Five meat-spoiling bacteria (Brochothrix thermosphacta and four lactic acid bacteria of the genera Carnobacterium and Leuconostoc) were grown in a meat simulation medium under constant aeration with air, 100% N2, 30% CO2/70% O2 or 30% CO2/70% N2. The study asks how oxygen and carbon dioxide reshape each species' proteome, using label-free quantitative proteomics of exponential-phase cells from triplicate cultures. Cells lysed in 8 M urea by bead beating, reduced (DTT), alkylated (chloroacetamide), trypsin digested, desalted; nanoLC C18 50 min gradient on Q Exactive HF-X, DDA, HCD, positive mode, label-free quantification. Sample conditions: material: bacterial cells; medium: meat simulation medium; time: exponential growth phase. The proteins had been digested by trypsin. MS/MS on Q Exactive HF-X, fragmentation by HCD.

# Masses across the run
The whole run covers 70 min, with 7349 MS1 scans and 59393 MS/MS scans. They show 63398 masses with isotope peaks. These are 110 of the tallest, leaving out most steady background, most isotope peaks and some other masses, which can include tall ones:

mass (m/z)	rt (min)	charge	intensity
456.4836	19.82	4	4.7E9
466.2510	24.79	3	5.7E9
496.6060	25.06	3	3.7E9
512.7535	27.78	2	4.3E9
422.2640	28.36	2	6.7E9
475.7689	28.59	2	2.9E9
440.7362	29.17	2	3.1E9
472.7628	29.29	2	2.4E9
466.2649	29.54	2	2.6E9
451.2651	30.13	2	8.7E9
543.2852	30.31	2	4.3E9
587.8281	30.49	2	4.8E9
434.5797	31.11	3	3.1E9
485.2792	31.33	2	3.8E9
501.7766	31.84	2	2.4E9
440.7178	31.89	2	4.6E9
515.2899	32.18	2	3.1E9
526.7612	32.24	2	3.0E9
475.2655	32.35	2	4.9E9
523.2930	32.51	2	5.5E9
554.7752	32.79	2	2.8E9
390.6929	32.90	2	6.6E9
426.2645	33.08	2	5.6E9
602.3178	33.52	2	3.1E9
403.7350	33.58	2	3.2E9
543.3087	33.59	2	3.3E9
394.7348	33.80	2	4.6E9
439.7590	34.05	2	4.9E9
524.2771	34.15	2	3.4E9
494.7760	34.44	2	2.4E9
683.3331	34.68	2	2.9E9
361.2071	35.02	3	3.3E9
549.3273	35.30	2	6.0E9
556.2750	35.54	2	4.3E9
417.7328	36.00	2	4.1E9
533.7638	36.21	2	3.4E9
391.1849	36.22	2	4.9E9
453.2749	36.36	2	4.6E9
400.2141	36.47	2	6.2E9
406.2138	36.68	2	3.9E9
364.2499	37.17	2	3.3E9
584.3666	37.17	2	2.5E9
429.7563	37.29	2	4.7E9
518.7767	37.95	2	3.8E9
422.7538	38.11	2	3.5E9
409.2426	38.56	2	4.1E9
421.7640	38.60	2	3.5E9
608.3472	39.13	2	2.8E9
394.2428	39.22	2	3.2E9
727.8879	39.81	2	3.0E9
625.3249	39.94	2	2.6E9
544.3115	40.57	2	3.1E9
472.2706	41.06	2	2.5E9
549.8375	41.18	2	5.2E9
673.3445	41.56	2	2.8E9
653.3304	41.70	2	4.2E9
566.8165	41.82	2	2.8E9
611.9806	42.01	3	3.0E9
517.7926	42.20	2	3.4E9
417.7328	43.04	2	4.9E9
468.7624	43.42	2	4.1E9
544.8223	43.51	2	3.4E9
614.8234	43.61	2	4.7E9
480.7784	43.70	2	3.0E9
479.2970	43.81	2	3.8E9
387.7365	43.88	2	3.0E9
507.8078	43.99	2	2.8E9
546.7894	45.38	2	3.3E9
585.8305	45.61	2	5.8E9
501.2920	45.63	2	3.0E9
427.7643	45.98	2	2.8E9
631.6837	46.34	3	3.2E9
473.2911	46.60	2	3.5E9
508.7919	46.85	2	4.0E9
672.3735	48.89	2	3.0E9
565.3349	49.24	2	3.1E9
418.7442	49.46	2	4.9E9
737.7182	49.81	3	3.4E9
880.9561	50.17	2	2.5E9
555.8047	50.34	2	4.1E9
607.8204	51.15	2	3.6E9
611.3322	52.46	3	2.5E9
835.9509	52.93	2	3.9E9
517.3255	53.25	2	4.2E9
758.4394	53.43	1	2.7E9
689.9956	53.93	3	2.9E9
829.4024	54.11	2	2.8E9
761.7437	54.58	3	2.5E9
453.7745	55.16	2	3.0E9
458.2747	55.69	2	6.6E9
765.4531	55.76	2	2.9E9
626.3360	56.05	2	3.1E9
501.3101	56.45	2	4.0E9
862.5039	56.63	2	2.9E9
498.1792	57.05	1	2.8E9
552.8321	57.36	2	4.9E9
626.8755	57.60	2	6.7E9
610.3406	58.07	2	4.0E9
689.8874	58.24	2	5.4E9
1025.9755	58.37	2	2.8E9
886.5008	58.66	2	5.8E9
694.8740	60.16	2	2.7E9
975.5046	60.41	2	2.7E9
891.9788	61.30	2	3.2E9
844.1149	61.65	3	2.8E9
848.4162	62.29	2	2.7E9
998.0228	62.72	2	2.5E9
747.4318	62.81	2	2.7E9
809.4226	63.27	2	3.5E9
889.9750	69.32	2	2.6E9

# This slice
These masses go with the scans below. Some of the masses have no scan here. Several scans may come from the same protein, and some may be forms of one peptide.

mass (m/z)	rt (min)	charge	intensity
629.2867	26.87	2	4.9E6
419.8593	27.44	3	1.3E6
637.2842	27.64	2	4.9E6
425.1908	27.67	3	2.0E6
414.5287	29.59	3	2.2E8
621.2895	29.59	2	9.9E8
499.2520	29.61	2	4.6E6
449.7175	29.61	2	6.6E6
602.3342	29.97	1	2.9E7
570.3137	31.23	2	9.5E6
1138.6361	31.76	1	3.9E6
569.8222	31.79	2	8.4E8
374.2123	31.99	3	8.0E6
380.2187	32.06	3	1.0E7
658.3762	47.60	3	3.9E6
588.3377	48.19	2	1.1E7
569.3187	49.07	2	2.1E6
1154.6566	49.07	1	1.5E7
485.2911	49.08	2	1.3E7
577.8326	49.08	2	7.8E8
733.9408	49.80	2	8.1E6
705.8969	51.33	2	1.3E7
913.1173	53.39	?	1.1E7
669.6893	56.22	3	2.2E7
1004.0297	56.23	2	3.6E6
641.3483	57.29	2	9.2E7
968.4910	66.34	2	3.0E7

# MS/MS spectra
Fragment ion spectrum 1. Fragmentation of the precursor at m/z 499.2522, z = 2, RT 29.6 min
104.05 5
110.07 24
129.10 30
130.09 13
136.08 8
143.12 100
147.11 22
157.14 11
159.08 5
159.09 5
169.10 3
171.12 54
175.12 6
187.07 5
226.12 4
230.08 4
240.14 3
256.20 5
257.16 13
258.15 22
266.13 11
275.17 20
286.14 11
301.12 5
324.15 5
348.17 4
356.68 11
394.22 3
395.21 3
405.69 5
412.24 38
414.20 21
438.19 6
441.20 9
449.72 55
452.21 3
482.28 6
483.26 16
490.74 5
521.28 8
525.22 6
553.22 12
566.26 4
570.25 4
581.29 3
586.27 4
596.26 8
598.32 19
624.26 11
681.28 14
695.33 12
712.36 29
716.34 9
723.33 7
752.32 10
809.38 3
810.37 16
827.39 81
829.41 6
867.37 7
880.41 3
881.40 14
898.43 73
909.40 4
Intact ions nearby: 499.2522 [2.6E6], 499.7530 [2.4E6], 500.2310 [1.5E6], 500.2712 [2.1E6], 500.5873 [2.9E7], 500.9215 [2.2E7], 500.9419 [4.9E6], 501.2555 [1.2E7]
Possible identities:
  VADNWHQK: 99%
Marked peaks:
H immonium 110.07
y1-H2O 129.10
y1-NH3 130.09
a2 143.12
y1 147.11
AD-CO internal 159.08
W immonium 159.09
b2 171.12
AD internal 187.07
DN internal 230.08
y2-H2O 257.16
a3 258.15
HQ internal 266.13
y2 275.17
b3 286.14
ADN internal 301.12
WH internal 324.15
y5-NH3++ 348.17
y5++ 356.68
y3-H2O 394.22
y3-NH3 395.21
y6-NH3++ 405.69
y3 412.24
y6++ 414.20
NWH internal 438.19
y7-NH3++ 441.20
y7++ 449.72
WHQ internal 452.21
parent-NH3++ 490.74
DNWH internal 553.22
NWHQ internal 566.26
y4-NH3 581.29
b5 586.27
y4 598.32
y5-NH3 695.33
y5 712.36
b6 723.33
y6-H2O 809.38
y6-NH3 810.37
y6 827.39
y7-H2O 880.41
y7-NH3 881.40
y7 898.43

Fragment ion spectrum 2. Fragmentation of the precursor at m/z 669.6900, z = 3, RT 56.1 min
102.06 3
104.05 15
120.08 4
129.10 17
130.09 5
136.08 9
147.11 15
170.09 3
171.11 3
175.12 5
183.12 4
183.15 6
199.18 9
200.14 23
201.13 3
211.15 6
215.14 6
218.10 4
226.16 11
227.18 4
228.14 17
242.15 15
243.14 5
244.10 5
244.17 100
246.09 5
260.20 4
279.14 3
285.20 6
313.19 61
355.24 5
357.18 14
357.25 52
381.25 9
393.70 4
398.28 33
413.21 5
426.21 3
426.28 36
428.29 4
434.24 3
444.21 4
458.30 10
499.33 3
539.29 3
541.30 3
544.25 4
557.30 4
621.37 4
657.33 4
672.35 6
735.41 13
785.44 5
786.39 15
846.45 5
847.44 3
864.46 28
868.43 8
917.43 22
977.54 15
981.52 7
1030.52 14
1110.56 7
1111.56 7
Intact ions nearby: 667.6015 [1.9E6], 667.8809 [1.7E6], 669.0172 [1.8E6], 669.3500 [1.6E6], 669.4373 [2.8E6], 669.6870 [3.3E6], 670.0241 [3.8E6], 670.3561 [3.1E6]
Possible identities:
  NMKPLSDMLIENYTPLK: 99%
Marked peaks:
E immonium 102.06
M immonium 104.05
y1-H2O 129.10
y1-NH3 130.09
Y immonium 136.08
y1 147.11
a2 218.10
b2 246.09
y2 260.20
y3 357.25
b7++ 393.70
PLSD internal 413.21
KPLS internal 426.28
y4 458.30
PLSDM internal 544.25
y5 621.37
PLSDML internal 657.33
y6 735.41
b7 786.39
y7-H2O 846.45
y7 864.46
b8 917.43
y8 977.54
b9 1030.52
Probable second peptide in the scan: NLEIAESFWTK (2+, m/z 669.35): b2 228.14, b3 357.18, y3 434.24, y7 868.43, y8 981.52, y9 1110.56

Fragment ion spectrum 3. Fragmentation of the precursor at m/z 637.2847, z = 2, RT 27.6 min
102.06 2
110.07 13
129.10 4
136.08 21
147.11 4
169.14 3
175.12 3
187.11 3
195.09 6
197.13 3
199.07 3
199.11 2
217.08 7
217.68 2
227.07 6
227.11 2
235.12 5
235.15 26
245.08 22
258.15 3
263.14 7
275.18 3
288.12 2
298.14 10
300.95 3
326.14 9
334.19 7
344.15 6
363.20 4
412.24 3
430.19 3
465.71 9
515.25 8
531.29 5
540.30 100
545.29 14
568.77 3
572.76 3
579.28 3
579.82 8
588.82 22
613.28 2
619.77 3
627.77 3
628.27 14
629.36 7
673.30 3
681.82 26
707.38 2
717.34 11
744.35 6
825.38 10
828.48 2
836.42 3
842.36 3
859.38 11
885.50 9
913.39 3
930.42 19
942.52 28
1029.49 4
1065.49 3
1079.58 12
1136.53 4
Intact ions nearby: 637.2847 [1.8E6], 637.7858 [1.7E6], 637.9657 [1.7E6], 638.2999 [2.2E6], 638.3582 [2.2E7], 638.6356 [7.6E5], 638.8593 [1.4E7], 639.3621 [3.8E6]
Against scan 1, the neutral mass is about 276.07 Da heavier. The peaks in common include scan 1's y1, y2 and y3.
Possible identities:
  EDVADNW[Dioxidation]HQK: 90%
Marked peaks:
a1 102.06
H immonium 110.07
y1-H2O 129.10
y1 147.11
a2 217.08
b2-H2O 227.07
b2 245.08
y2-NH3 258.15
y2 275.18
b3-H2O 326.14
b3 344.15
y3 412.24
y6++ 430.19
y7++ 465.71
y8++ 515.25
y9++ 572.76
y4-NH3 613.28
parent-H2O++ 628.27
y5 744.35
y6-NH3 842.36
y6 859.38
y7-NH3 913.39
y7 930.42
y8 1029.49

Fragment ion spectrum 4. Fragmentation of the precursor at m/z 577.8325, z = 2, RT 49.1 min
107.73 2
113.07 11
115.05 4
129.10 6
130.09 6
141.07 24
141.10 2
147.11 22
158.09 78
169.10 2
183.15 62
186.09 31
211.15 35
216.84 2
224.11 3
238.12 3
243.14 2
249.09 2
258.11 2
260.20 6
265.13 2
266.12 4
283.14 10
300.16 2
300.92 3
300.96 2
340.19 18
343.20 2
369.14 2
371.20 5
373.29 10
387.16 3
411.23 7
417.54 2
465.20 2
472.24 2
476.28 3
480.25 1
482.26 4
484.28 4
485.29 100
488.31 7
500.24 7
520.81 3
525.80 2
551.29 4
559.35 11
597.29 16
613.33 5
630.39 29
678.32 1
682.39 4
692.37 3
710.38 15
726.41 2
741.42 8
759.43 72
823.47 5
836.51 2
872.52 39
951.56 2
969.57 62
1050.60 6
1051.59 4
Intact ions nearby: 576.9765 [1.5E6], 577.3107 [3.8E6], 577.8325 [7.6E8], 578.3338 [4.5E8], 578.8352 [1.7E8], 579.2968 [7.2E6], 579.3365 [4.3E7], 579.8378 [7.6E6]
Possible identities:
  NAPLEAADLIK: 99%
Marked peaks:
y1-H2O 129.10
y1-NH3 130.09
AP-CO internal 141.10
y1 147.11
a2 158.09
AP internal 169.10
PL-CO internal 183.15
b2 186.09
PL internal 211.15
LE internal 243.14
AAD internal 258.11
y2 260.20
b3-H2O 265.13
b3-NH3 266.12
b3 283.14
ADL internal 300.16
PLE internal 340.19
AADL internal 371.20
y3 373.29
EAAD internal 387.16
APLE internal 411.23
y9-H2O++ 476.28
y9++ 485.29
y4 488.31
y10++ 520.81
y5 559.35
PLEAAD internal 597.29
y6 630.39
y7-H2O 741.42
y7 759.43
y8 872.52
y9-H2O 951.56
y9 969.57

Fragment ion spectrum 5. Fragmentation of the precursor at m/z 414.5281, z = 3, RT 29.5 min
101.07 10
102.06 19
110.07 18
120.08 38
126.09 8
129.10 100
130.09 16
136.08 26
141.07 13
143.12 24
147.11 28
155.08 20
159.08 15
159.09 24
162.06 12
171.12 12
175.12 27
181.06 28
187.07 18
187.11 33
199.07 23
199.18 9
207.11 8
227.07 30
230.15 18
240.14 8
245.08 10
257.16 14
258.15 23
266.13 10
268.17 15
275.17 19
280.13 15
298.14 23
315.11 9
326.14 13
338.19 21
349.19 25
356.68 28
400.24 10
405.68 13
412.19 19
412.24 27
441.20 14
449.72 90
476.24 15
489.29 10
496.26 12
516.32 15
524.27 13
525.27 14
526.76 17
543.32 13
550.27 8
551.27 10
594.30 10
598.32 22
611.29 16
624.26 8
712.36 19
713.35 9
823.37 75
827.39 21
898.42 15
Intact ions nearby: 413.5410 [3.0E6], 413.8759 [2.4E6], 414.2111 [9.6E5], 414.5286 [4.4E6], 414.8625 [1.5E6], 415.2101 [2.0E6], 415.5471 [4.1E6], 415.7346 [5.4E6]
Against scan 3, the neutral mass is about 31.99 Da lighter. Recurring here: scan 3's b2, y1, y2 and y3. Shifted by that mass, divided by the ion's charge: scan 3's y5 to 712.36, y6 to 827.39, y7 to 898.42, y7++ to 449.72.
Possible identities:
  EDVADNWHQK: 99%
Marked peaks:
Q immonium 101.07
a1 102.06
H immonium 110.07
y1-H2O 129.10
y1-NH3 130.09
y1 147.11
W immonium 159.09
b2-H2O 227.07
b2 245.08
y2-H2O 257.16
y2-NH3 258.15
y2 275.17
b3-H2O 326.14
y5++ 356.68
y6-NH3++ 405.68
y3 412.24
y7-NH3++ 441.20
y7++ 449.72
y4 598.32
y5 712.36
y6 827.39
y7 898.42

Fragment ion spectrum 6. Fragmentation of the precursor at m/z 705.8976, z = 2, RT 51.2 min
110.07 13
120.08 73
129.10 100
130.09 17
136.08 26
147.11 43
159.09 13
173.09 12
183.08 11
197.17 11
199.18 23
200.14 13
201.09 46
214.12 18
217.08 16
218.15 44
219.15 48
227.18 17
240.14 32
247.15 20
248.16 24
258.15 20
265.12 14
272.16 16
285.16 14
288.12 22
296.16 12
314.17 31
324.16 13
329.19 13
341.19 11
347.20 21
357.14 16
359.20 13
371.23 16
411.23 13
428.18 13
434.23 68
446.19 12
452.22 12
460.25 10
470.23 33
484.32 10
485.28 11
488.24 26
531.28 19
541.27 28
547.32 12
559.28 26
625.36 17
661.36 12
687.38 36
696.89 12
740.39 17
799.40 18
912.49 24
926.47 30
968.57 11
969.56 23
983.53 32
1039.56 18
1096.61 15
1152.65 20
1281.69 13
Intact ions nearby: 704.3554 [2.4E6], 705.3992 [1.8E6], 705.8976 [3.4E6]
Possible identities:
  KELLWDLTYTK picked at isotope +1: 99%
Marked peaks:
y1-H2O 129.10
y1-NH3 130.09
Y immonium 136.08
y1 147.11
W immonium 159.09
b2-H2O 240.14
y2 248.16
b2 258.15
b3 371.23
y3 411.23
b4 484.32
y5 625.36
parent-NH3++ 696.89
y6 740.39
y7 926.47
y8 1039.56
y9 1152.65
y10 1281.69

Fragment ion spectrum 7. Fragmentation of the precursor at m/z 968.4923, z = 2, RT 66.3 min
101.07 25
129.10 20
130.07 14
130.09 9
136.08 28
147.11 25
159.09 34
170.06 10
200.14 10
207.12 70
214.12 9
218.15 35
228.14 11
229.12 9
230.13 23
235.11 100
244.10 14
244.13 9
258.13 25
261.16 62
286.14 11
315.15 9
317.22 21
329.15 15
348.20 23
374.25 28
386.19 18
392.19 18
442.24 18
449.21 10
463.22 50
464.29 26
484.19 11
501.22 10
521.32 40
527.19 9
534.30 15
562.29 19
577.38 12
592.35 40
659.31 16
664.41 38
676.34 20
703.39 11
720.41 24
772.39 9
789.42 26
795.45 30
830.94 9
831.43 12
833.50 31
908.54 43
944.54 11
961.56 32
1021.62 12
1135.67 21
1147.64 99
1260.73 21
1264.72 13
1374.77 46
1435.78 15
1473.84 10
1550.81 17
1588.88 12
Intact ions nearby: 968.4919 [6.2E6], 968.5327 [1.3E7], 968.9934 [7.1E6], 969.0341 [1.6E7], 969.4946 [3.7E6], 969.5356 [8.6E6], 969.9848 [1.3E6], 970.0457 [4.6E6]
Possible identities:
  WAQDGNENILMSLFVAK: 90%
Marked peaks:
Q immonium 101.07
y1-H2O 129.10
y1-NH3 130.09
y1 147.11
W immonium 159.09
y2-H2O 200.14
y2 218.15
a2 230.13
b2 258.13
y3 317.22
SLF internal 348.20
b3 386.19
y4 464.29
b4-NH3 484.19
b4 501.22
y5 577.38
y6 664.41
y7 795.45
y15-H2O++ 830.94
y15-H2O++ 13C 831.43
y8 908.54
y9 1021.62
y10 1135.67
y11 1264.72
y13 1435.78
y14 1550.81

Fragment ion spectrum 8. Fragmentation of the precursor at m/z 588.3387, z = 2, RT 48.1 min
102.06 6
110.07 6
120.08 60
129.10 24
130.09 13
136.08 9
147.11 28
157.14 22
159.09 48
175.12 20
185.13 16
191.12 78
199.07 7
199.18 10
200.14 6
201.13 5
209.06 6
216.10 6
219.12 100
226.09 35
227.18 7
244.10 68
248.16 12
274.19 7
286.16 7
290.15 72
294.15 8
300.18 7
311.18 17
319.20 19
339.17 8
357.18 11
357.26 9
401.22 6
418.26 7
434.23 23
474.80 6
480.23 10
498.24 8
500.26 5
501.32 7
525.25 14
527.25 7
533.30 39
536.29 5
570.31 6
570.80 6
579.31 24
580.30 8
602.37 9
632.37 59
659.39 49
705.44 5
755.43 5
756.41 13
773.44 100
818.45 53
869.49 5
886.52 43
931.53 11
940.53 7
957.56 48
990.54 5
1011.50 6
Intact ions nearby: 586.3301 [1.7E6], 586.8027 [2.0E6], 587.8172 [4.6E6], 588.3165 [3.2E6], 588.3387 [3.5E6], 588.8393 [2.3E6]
Possible identities:
  AFALNGTNLVR: 99%
Marked peaks:
F immonium 120.08
AL-CO internal 157.14
y1 175.12
AL internal 185.13
a2 191.12
TN internal 216.10
b2 219.12
y2 274.19
b3 290.15
b5-NH3 500.26
y4 501.32
y5 602.37
y6 659.39
y7-H2O 755.43
y7-NH3 756.41
y7 773.44
y8-NH3 869.49
y8 886.52
y9-NH3 940.53
y9 957.56

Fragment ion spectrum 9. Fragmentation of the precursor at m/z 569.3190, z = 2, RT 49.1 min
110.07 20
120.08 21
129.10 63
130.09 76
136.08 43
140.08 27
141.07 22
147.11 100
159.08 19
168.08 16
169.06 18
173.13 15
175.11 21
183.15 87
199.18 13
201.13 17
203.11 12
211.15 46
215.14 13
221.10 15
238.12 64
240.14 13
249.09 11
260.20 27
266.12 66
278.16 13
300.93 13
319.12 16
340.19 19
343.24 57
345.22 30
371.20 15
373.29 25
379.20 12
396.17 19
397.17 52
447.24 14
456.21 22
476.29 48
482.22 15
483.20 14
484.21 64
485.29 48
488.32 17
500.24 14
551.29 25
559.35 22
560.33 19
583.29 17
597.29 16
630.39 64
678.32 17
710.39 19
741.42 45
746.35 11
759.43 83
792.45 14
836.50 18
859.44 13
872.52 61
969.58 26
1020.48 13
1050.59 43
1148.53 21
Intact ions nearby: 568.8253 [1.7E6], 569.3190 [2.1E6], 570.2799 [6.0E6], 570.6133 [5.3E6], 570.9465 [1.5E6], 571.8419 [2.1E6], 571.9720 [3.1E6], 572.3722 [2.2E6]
Against scan 4, this peptide measures about 17.03 Da lighter. Shared peaks include that scan's y3, y4, y5, y6, y7, y8, y9 and y9++. Moved by the same mass: that scan's b2 to 169.06, b3 to 266.12.
Possible identities:
  N[Ammonia-loss]APLEAADLIK: 75%
Marked peaks:
y1-H2O 129.10
y1-NH3 130.09
a2 141.07
y1 147.11
b2 169.06
PL-CO internal 183.15
PL internal 211.15
a3 238.12
b3-NH3 249.09
y2 260.20
b3 266.12
PLE internal 340.19
AADL internal 371.20
y3 373.29
b4 379.20
y9-H2O++ 476.29
y9++ 485.29
y4 488.32
y5 559.35
PLEAAD internal 597.29
y6 630.39
y7-H2O 741.42
y7 759.43
y8 872.52
y9 969.58

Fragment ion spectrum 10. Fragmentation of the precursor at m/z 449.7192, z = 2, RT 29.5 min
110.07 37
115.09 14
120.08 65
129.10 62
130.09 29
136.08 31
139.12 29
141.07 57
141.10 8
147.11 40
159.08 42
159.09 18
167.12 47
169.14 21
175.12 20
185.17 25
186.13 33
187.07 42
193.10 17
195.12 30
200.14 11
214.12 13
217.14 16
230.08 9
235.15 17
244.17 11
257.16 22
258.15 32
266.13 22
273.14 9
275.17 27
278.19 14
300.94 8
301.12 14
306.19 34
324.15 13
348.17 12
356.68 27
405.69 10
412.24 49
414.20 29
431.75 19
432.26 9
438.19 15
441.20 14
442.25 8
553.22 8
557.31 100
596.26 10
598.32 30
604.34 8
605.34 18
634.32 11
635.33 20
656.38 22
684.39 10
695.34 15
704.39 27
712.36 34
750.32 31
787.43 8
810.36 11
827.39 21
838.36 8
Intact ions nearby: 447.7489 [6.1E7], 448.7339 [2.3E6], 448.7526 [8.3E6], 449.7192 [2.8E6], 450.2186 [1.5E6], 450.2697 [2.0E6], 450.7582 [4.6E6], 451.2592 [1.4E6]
Relative to scan 1, this peptide measures about 99.07 Da lighter. The two peak together, so the shorter may have broken off the longer in the ion source. Shared peaks include that scan's y1, y2, y3, y4, y5, y5++, y6 and y6++. Shifted by that mass: scan 1's b3 to 187.07 (b2 here).
Possible identities:
  ADNWHQK: 99%
Marked peaks:
H immonium 110.07
y1-H2O 129.10
y1-NH3 130.09
y1 147.11
a2 159.08
W immonium 159.09
b2 187.07
y2-H2O 257.16
y2-NH3 258.15
y2 275.17
b3 301.12
y5-NH3++ 348.17
y5++ 356.68
y6-NH3++ 405.69
y3 412.24
y6++ 414.20
NWH internal 438.19
parent-NH3++ 441.20
DNWH internal 553.22
y4 598.32
y5-NH3 695.34
y5 712.36
y6-NH3 810.36
y6 827.39

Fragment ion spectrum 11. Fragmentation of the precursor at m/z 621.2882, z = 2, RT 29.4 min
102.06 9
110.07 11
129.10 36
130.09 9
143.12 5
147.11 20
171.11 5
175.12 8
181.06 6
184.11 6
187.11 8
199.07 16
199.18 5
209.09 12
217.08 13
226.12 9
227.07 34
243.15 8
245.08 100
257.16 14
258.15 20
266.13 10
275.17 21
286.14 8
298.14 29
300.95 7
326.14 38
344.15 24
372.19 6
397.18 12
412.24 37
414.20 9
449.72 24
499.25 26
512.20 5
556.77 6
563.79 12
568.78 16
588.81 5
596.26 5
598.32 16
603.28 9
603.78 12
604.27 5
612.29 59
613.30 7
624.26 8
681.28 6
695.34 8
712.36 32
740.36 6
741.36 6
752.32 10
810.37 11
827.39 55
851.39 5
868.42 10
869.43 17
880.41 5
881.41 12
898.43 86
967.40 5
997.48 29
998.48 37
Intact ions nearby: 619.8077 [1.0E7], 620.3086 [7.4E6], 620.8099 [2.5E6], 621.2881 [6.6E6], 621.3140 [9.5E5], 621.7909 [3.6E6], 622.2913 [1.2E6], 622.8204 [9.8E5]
The same neutral mass as scan 5, in a different charge state and at about the same time. The peaks in common include scan 5's y1, y2, y3, y4, y5, y6, y7 and y7++.
Possible identities:
  EDVADNWHQK: 99%
Marked peaks:
a1 102.06
H immonium 110.07
y1-H2O 129.10
y1-NH3 130.09
VA-CO internal 143.12
y1 147.11
VA internal 171.11
a2 217.08
b2-H2O 227.07
b2 245.08
y2-H2O 257.16
y2-NH3 258.15
HQ internal 266.13
y2 275.17
DVA internal 286.14
b3-H2O 326.14
b3 344.15
b4-H2O 397.18
y3 412.24
y6++ 414.20
y7++ 449.72
y8++ 499.25
b5-H2O 512.20
y9++ 556.77
y4 598.32
parent-H2O++ 612.29
y5-NH3 695.34
y5 712.36
y6-NH3 810.37
y6 827.39
y7-H2O 880.41
y7-NH3 881.41
y7 898.43
b8 967.40

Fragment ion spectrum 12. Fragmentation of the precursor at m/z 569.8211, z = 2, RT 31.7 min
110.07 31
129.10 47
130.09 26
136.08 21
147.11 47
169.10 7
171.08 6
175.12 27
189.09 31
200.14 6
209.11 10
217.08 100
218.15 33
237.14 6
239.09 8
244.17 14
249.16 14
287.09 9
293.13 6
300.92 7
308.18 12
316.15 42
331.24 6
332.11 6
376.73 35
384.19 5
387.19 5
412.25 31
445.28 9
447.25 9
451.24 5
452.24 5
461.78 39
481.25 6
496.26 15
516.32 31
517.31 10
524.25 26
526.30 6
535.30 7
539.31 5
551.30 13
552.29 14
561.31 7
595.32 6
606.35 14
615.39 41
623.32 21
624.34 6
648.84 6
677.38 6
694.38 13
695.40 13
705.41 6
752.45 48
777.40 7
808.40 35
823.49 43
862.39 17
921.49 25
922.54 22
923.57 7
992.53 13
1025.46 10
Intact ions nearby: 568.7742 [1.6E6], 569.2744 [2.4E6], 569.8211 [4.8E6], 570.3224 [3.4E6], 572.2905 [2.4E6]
Possible identities:
  SEVAHVANLAK: 99%
Marked peaks:
H immonium 110.07
y1-H2O 129.10
y1-NH3 130.09
y1 147.11
a2 189.09
y2-H2O 200.14
AH internal 209.11
b2 217.08
y2 218.15
HV internal 237.14
VAH internal 308.18
b3 316.15
y3 331.24
y7++ 376.73
b4 387.19
y8++ 412.25
y4 445.28
b9-H2O++ 452.24
y9++ 461.78
a5 496.26
y5 516.32
b5 524.25
y10++ 526.30
parent-NH3++ 561.31
y6 615.39
b6 623.32
y7 752.45
b8 808.40
y8 823.49
b9 921.49
b10 992.53

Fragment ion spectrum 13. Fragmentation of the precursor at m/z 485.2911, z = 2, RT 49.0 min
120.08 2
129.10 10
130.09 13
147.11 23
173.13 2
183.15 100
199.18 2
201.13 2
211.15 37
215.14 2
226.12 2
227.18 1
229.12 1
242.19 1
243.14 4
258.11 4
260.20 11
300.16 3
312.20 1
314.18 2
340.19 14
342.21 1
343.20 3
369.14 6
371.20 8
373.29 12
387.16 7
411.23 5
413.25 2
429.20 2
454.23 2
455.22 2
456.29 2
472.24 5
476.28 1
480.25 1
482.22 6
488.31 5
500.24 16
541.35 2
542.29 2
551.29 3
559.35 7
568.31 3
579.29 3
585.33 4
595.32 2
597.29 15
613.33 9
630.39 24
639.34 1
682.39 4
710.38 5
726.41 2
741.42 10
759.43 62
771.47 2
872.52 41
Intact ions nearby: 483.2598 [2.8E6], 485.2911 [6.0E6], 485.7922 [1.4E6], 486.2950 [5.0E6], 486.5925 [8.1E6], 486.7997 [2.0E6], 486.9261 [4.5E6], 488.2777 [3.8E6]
Relative to scan 4, this peptide measures about 185.08 Da lighter. The two peak together, so the shorter may have broken off the longer in the ion source. The peaks in common include scan 4's y1, y2, y3, y4, y5, y6, y7 and y8.
Possible identities:
  PLEAADLIK: 99%
Marked peaks:
y1-H2O 129.10
y1-NH3 130.09
y1 147.11
a2 183.15
LI-CO internal 199.18
DL-CO internal 201.13
b2 211.15
LE-CO internal 215.14
LI internal 227.18
DL internal 229.12
y2-H2O 242.19
LE internal 243.14
AAD internal 258.11
y2 260.20
ADL internal 300.16
a3 312.20
LEA internal 314.18
b3 340.19
DLI internal 342.21
AADL internal 371.20
y3 373.29
EAAD internal 387.16
b4 411.23
parent-H2O++ 476.28
y4 488.31
y5 559.35
b6-H2O 579.29
b6 597.29
y6 630.39
a7 682.39
b7 710.38
y7-H2O 741.42
y7 759.43
y8 872.52

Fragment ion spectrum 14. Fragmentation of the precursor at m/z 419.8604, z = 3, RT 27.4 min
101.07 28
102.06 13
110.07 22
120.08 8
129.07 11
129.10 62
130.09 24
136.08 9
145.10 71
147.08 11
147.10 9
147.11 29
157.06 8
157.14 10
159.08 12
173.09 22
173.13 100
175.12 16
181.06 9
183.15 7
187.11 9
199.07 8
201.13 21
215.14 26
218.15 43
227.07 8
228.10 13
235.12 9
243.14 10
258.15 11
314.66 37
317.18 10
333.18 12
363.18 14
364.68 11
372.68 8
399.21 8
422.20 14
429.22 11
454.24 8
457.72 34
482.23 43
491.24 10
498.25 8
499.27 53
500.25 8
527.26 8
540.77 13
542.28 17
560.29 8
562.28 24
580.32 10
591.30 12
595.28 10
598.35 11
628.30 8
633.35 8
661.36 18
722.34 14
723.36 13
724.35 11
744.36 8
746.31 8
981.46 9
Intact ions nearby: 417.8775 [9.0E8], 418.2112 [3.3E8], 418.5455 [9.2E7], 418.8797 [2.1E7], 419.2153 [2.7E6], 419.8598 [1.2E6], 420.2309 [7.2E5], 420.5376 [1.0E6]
Possible identities:
  EDVADNW[Oxidation]HQK: 35%
Marked peaks:
a1 102.06
H immonium 110.07
y1-NH3 130.09
y1 147.11
b2-H2O 227.07
y2-NH3 258.15
y5++ 364.68
y6++ 422.20
y7++ 457.72

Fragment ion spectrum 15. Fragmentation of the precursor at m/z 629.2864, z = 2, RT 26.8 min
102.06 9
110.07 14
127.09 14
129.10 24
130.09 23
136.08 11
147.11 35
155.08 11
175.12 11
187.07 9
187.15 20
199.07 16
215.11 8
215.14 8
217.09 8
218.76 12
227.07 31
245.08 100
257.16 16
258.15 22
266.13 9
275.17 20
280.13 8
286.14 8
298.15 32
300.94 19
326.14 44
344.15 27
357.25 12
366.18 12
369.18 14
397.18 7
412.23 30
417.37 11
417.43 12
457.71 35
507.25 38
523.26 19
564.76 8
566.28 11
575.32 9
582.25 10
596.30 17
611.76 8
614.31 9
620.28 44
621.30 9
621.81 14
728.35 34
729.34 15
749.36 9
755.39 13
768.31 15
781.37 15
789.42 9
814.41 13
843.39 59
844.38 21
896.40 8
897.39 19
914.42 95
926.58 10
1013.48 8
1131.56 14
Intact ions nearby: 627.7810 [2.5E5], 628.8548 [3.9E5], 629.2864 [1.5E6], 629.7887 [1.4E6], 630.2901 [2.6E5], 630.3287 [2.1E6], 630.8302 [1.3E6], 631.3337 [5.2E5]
Compared with scan 5, the neutral mass is about 16.00 Da heavier. The peaks in common include that scan's b2, y1, y2 and y3. Shifted by that mass, divided by the ion's charge: scan 5's y4 to 614.31, y5 to 728.35, y6 to 843.39, y7 to 914.42, y7++ to 457.71.
Possible identities:
  EDVADNW[Oxidation]HQK: 75%
Marked peaks:
a1 102.06
H immonium 110.07
y1-H2O 129.10
y1-NH3 130.09
y1 147.11
AD internal 187.07
DV internal 215.11
a2 217.09
b2-H2O 227.07
b2 245.08
y2-H2O 257.16
y2-NH3 258.15
HQ internal 266.13
y2 275.17
DVA internal 286.14
b3-H2O 326.14
b3 344.15
b4-H2O 397.18
y3 412.23
y7++ 457.71
y8++ 507.25
y9++ 564.76
NW[Oxidation]HQ internal 582.25
y4-H2O 596.30
y4 614.31
parent-H2O++ 620.28
y5 728.35
y6 843.39
y7-NH3 897.39
y7 914.42

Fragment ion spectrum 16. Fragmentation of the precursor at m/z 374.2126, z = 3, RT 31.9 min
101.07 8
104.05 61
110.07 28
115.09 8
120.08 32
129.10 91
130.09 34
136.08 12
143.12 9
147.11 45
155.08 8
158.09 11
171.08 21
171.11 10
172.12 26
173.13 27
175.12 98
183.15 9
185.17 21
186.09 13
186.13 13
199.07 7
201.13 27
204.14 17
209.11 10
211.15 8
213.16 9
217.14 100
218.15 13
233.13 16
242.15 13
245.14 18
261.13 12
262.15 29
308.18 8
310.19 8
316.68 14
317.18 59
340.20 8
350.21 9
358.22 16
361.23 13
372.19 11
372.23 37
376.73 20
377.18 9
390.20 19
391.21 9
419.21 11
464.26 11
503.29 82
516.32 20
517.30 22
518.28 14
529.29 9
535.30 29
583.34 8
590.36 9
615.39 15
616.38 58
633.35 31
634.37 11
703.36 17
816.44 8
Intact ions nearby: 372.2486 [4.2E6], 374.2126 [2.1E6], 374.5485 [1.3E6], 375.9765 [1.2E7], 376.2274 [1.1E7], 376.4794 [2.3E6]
Compared with scan 12, this peptide measures about 18.01 Da lighter. Recurring here: that scan's y1, y2, y5, y6 and y7++. Shifted by that mass, divided by the ion's charge: scan 12's b2 to 199.07, y10++ to 517.30.
Possible identities:
  SE[Dehydrated]VAHVANLAK: 55%
  S[Dehydrated]EVAHVANLAK: 30%
Marked peaks, assuming the first:
H immonium 110.07
y1-H2O 129.10
y1-NH3 130.09
y1 147.11
a2 171.08
b2 199.07
y2-NH3 201.13
y2 218.15
y7++ 376.73
y5 516.32
y10++ 517.30
y6 615.39

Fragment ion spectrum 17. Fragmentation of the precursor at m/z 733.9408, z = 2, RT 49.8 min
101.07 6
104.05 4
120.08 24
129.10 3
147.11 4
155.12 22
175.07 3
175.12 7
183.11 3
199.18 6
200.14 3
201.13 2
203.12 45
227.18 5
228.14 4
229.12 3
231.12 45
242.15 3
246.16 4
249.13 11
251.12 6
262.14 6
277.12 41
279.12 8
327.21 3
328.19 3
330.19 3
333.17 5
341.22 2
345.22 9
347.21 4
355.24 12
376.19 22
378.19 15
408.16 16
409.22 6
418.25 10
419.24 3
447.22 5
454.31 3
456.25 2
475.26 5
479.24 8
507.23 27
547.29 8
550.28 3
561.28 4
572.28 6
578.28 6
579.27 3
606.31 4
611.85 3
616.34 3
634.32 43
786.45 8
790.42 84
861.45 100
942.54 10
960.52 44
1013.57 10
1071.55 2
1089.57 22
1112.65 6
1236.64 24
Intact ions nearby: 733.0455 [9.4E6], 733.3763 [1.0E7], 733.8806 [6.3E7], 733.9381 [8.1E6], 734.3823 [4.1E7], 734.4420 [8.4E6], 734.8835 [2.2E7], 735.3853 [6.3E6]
Possible identities:
  ILQVAGVGLAAEPTK: 90%
Marked peaks:
Q immonium 101.07
y1-H2O 129.10
y1 147.11
a2 199.18
b2 227.18
y3-H2O 327.21
y3-NH3 328.19
y3 345.22
b3 355.24
b4 454.31
y4-H2O 456.25
y13-H2O++ 611.85
y6 616.34
y8 786.45
y10 942.54
y11 1013.57
y12 1112.65

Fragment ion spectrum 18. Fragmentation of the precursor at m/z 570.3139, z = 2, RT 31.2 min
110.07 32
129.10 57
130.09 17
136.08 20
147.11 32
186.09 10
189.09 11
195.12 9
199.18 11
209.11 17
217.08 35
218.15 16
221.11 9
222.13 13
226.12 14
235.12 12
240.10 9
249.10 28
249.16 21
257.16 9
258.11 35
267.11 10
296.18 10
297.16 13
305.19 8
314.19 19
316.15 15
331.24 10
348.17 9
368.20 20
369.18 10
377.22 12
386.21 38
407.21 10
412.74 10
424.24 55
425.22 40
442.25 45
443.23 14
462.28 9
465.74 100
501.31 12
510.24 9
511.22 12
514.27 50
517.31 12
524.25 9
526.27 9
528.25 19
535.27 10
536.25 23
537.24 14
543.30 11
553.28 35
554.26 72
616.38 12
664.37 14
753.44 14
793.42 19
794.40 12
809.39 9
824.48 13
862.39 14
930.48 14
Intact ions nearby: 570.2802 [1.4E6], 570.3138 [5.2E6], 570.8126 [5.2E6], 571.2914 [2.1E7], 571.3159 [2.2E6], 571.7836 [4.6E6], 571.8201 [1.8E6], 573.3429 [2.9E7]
Compared with scan 12, this peptide measures about 0.99 Da heavier. The peaks in common include that scan's b2, b3, b5, y1 and y2. Moved by the same mass, divided by the ion's charge: that scan's b8 to 809.39, y5 to 517.31, y6 to 616.38, y7 to 753.44, y7++ to 377.22.
Possible identities:
  SEVAHVAN[Deamidated]LAK: 95%
Marked peaks:
H immonium 110.07
y1-H2O 129.10
y1-NH3 130.09
y1 147.11
a2 189.09
b2 217.08
y2 218.15
b3 316.15
b4-H2O 369.18
y7++ 377.22
y8++ 412.74
y9++ 462.28
y5 517.31
b5 524.25
y6 616.38
y7 753.44
b8 809.39
y8 824.48

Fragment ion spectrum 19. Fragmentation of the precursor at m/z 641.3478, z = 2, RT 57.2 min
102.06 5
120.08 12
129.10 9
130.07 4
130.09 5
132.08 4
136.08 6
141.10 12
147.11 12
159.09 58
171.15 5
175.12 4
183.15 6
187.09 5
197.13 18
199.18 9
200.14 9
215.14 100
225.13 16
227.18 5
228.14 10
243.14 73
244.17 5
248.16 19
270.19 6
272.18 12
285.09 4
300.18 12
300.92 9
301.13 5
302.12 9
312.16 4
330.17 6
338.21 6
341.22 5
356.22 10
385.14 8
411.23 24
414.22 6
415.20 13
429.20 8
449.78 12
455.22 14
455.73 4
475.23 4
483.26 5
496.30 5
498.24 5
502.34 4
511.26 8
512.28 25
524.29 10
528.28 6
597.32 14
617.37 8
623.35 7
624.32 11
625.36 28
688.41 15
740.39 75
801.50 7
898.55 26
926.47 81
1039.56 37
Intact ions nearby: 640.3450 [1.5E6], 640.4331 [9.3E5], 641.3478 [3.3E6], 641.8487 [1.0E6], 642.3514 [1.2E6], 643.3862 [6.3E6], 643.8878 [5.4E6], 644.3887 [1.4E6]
Possible identities:
  ELLWDLTYTK: 99%
Marked peaks:
a1 102.06
y1-H2O 129.10
y1-NH3 130.09
Y immonium 136.08
y1 147.11
W immonium 159.09
LL-CO internal 199.18
a2 215.14
b2-H2O 225.13
LL internal 227.18
b2 243.14
y2 248.16
LW-CO internal 272.18
LW internal 300.18
WD internal 302.12
DLT-H2O internal 312.16
DLT internal 330.17
b3-H2O 338.21
b3 356.22
y3 411.23
LWD internal 415.20
y7-NH3++ 455.22
y4 512.28
b4-H2O 524.29
y5 625.36
y6 740.39
y7 926.47
y8 1039.56

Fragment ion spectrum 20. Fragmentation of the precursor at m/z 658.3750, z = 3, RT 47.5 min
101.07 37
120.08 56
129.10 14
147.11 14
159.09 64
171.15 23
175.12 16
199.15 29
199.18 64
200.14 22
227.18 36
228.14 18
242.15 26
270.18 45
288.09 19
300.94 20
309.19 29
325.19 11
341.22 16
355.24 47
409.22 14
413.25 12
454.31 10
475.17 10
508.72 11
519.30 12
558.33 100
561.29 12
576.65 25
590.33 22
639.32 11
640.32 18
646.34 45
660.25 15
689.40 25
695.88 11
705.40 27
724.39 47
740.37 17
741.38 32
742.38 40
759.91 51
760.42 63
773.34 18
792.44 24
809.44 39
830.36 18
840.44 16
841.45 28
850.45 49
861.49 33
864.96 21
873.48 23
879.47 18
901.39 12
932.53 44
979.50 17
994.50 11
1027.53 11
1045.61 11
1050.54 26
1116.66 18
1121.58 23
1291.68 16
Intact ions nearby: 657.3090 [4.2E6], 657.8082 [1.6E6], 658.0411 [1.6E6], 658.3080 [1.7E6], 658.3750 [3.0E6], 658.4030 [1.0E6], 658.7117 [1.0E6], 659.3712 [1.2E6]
Possible identities:
  ILQVAGVGLAAEPTKDAYR picked at isotope +1: 99%
Marked peaks:
Q immonium 101.07
y1 175.12
a2 199.18
b2 227.18
VAG internal 228.14
GLA internal 242.15
VGL internal 270.18
LQV internal 341.22
b3 355.24
y3 409.22
b4 454.31
y10++ 561.29
y12++ 646.34
y13++ 695.88
y14++ 724.39
y15++ 759.91
y15++ 13C 760.42
y16++ 809.44
y7 850.45
y17-NH3++ 864.96
y17++ 873.48
y8 979.50
y9 1050.54
y10 1121.58
y12 1291.68

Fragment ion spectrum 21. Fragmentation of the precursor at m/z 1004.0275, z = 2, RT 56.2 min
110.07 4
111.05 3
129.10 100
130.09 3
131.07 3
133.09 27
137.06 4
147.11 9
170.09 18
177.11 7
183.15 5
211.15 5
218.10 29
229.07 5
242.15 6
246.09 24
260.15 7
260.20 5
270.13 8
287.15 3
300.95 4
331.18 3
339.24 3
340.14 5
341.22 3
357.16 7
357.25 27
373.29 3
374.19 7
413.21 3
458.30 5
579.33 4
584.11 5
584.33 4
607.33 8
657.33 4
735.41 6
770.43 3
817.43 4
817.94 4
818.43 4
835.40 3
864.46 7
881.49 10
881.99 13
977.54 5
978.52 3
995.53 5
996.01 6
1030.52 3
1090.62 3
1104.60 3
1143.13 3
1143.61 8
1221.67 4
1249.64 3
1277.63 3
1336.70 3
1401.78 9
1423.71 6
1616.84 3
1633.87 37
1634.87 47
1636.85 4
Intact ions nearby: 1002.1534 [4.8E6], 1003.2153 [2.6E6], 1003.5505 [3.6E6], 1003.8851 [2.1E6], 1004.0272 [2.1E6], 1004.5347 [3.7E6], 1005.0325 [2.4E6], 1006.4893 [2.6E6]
Same neutral mass as scan 2, at another charge and at about the same time. Recurring here: that scan's b9, y1, y2, y3, y4, y6, y7 and y8.
Possible identities:
  NMKPLSDMLIENYTPLK: 99%
Marked peaks:
y1-H2O 129.10
y1-NH3 130.09
y1 147.11
a2 218.10
b2-NH3 229.07
b2 246.09
y2 260.20
y3-H2O 339.24
b3-NH3 357.16
y3 357.25
b3 374.19
PLSD internal 413.21
y4 458.30
b5 584.33
PLSDML internal 657.33
y6 735.41
y14++ 817.43
y14++ 13C 817.94
y7 864.46
y15++ 881.49
y15++ 13C 881.99
y8 977.54
parent-NH3++ 995.53
b9 1030.52
y9 1090.62
b10 1143.61
y10 1221.67
y11 1336.70
y14-NH3 1616.84
y14 1633.87
y14 13C 1634.87
Probable second peptide in the scan: IQVEHPVSEMVTGLDLIK (2+, m/z 1004.56): b2 242.15, b3 341.22, y3 373.29, b5 607.33, b11 1249.64, y13 1401.78

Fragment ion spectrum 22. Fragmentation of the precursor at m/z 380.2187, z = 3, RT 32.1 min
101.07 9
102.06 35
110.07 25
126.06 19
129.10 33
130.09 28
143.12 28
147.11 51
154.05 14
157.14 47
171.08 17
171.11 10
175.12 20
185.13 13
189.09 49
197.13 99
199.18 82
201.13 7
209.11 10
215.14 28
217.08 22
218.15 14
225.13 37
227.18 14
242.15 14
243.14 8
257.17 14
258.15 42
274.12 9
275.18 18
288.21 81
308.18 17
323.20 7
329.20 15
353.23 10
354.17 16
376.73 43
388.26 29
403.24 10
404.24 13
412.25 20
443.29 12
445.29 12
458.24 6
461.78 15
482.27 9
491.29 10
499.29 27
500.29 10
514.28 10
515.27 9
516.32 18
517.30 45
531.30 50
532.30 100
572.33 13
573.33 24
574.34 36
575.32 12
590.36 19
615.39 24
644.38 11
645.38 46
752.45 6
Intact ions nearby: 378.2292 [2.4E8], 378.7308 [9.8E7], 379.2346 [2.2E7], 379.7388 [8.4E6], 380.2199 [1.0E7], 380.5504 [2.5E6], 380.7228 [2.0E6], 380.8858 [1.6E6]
Same neutral mass as scan 12, in a different charge state and at about the same time. Shared peaks include scan 12's y1, y2, y5, y6, y7, y7++, y8++ and y9++.
Possible identities:
  SEVAHVANLAK: 99%
Marked peaks:
E immonium 102.06
H immonium 110.07
y1-H2O 129.10
y1-NH3 130.09
y1 147.11
a2 189.09
y2-NH3 201.13
b2 217.08
y2 218.15
VAH internal 308.18
y7++ 376.73
y8++ 412.25
y9++ 461.78
y5-NH3 499.29
y5 516.32
y10-H2O++ 517.30
y6 615.39
y7 752.45

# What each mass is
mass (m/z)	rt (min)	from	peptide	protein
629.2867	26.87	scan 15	EDVADNW[Oxidation]HQK (uncertain)	gatC, if the peptide is right
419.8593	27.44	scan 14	EDVADNW[Oxidation]HQK (only a guess)	gatC, if the peptide is right
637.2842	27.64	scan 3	EDVADNW[Dioxidation]HQK	gatC
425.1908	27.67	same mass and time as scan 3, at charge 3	EDVADNW[Dioxidation]HQK	gatC
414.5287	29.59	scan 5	EDVADNWHQK	gatC
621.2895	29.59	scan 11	EDVADNWHQK	gatC
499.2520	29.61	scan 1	VADNWHQK	gatC
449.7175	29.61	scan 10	ADNWHQK	gatC
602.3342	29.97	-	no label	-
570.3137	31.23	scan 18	SEVAHVAN[Deamidated]LAK	gatC
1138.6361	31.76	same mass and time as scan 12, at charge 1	SEVAHVANLAK	gatC
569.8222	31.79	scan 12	SEVAHVANLAK	gatC
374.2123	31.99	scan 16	SE[Dehydrated]VAHVANLAK (site uncertain)	gatC
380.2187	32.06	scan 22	SEVAHVANLAK	gatC
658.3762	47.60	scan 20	ILQVAGVGLAAEPTKDAYR picked at isotope +1	hslO
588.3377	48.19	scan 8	AFALNGTNLVR	hslO
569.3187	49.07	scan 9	N[Ammonia-loss]APLEAADLIK (uncertain)	gatC, if the peptide is right
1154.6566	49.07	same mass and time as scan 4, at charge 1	NAPLEAADLIK	gatC
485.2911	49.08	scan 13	PLEAADLIK	gatC
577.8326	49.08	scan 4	NAPLEAADLIK	gatC
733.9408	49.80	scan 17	ILQVAGVGLAAEPTK	hslO
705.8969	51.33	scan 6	KELLWDLTYTK picked at isotope +1	rimP
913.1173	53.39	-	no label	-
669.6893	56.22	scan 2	NMKPLSDMLIENYTPLK	hslO
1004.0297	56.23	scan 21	NMKPLSDMLIENYTPLK	hslO
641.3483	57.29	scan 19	ELLWDLTYTK	rimP
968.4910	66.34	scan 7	WAQDGNENILMSLFVAK	rimP

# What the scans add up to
- Scans 1, 3, 4, 5, 10, 11, 12, 13, 16, 18 and 22: 6 peptides of Aspartyl/glutamyl-tRNA(Asn/Gln) amidotransferase subunit C (gatC, A0A9Q3XSA9). These scans cover residues 9-19, 67-76 and 82-92 of its 102 residues. Scans 9, 14 and 15 may belong here too.
- Scans 2, 8, 17, 20 and 21: 4 peptides of 33 kDa chaperonin (hslO, A0A9Q3SVS9). These scans cover residues 17-27, 199-215 and 228-246 of its 298 residues.
- Scans 6, 7 and 19: 3 peptides of Ribosome maturation factor RimP (rimP, A0A9Q3SUM2). These scans cover residues 21-31 and 99-115 of its 158 residues.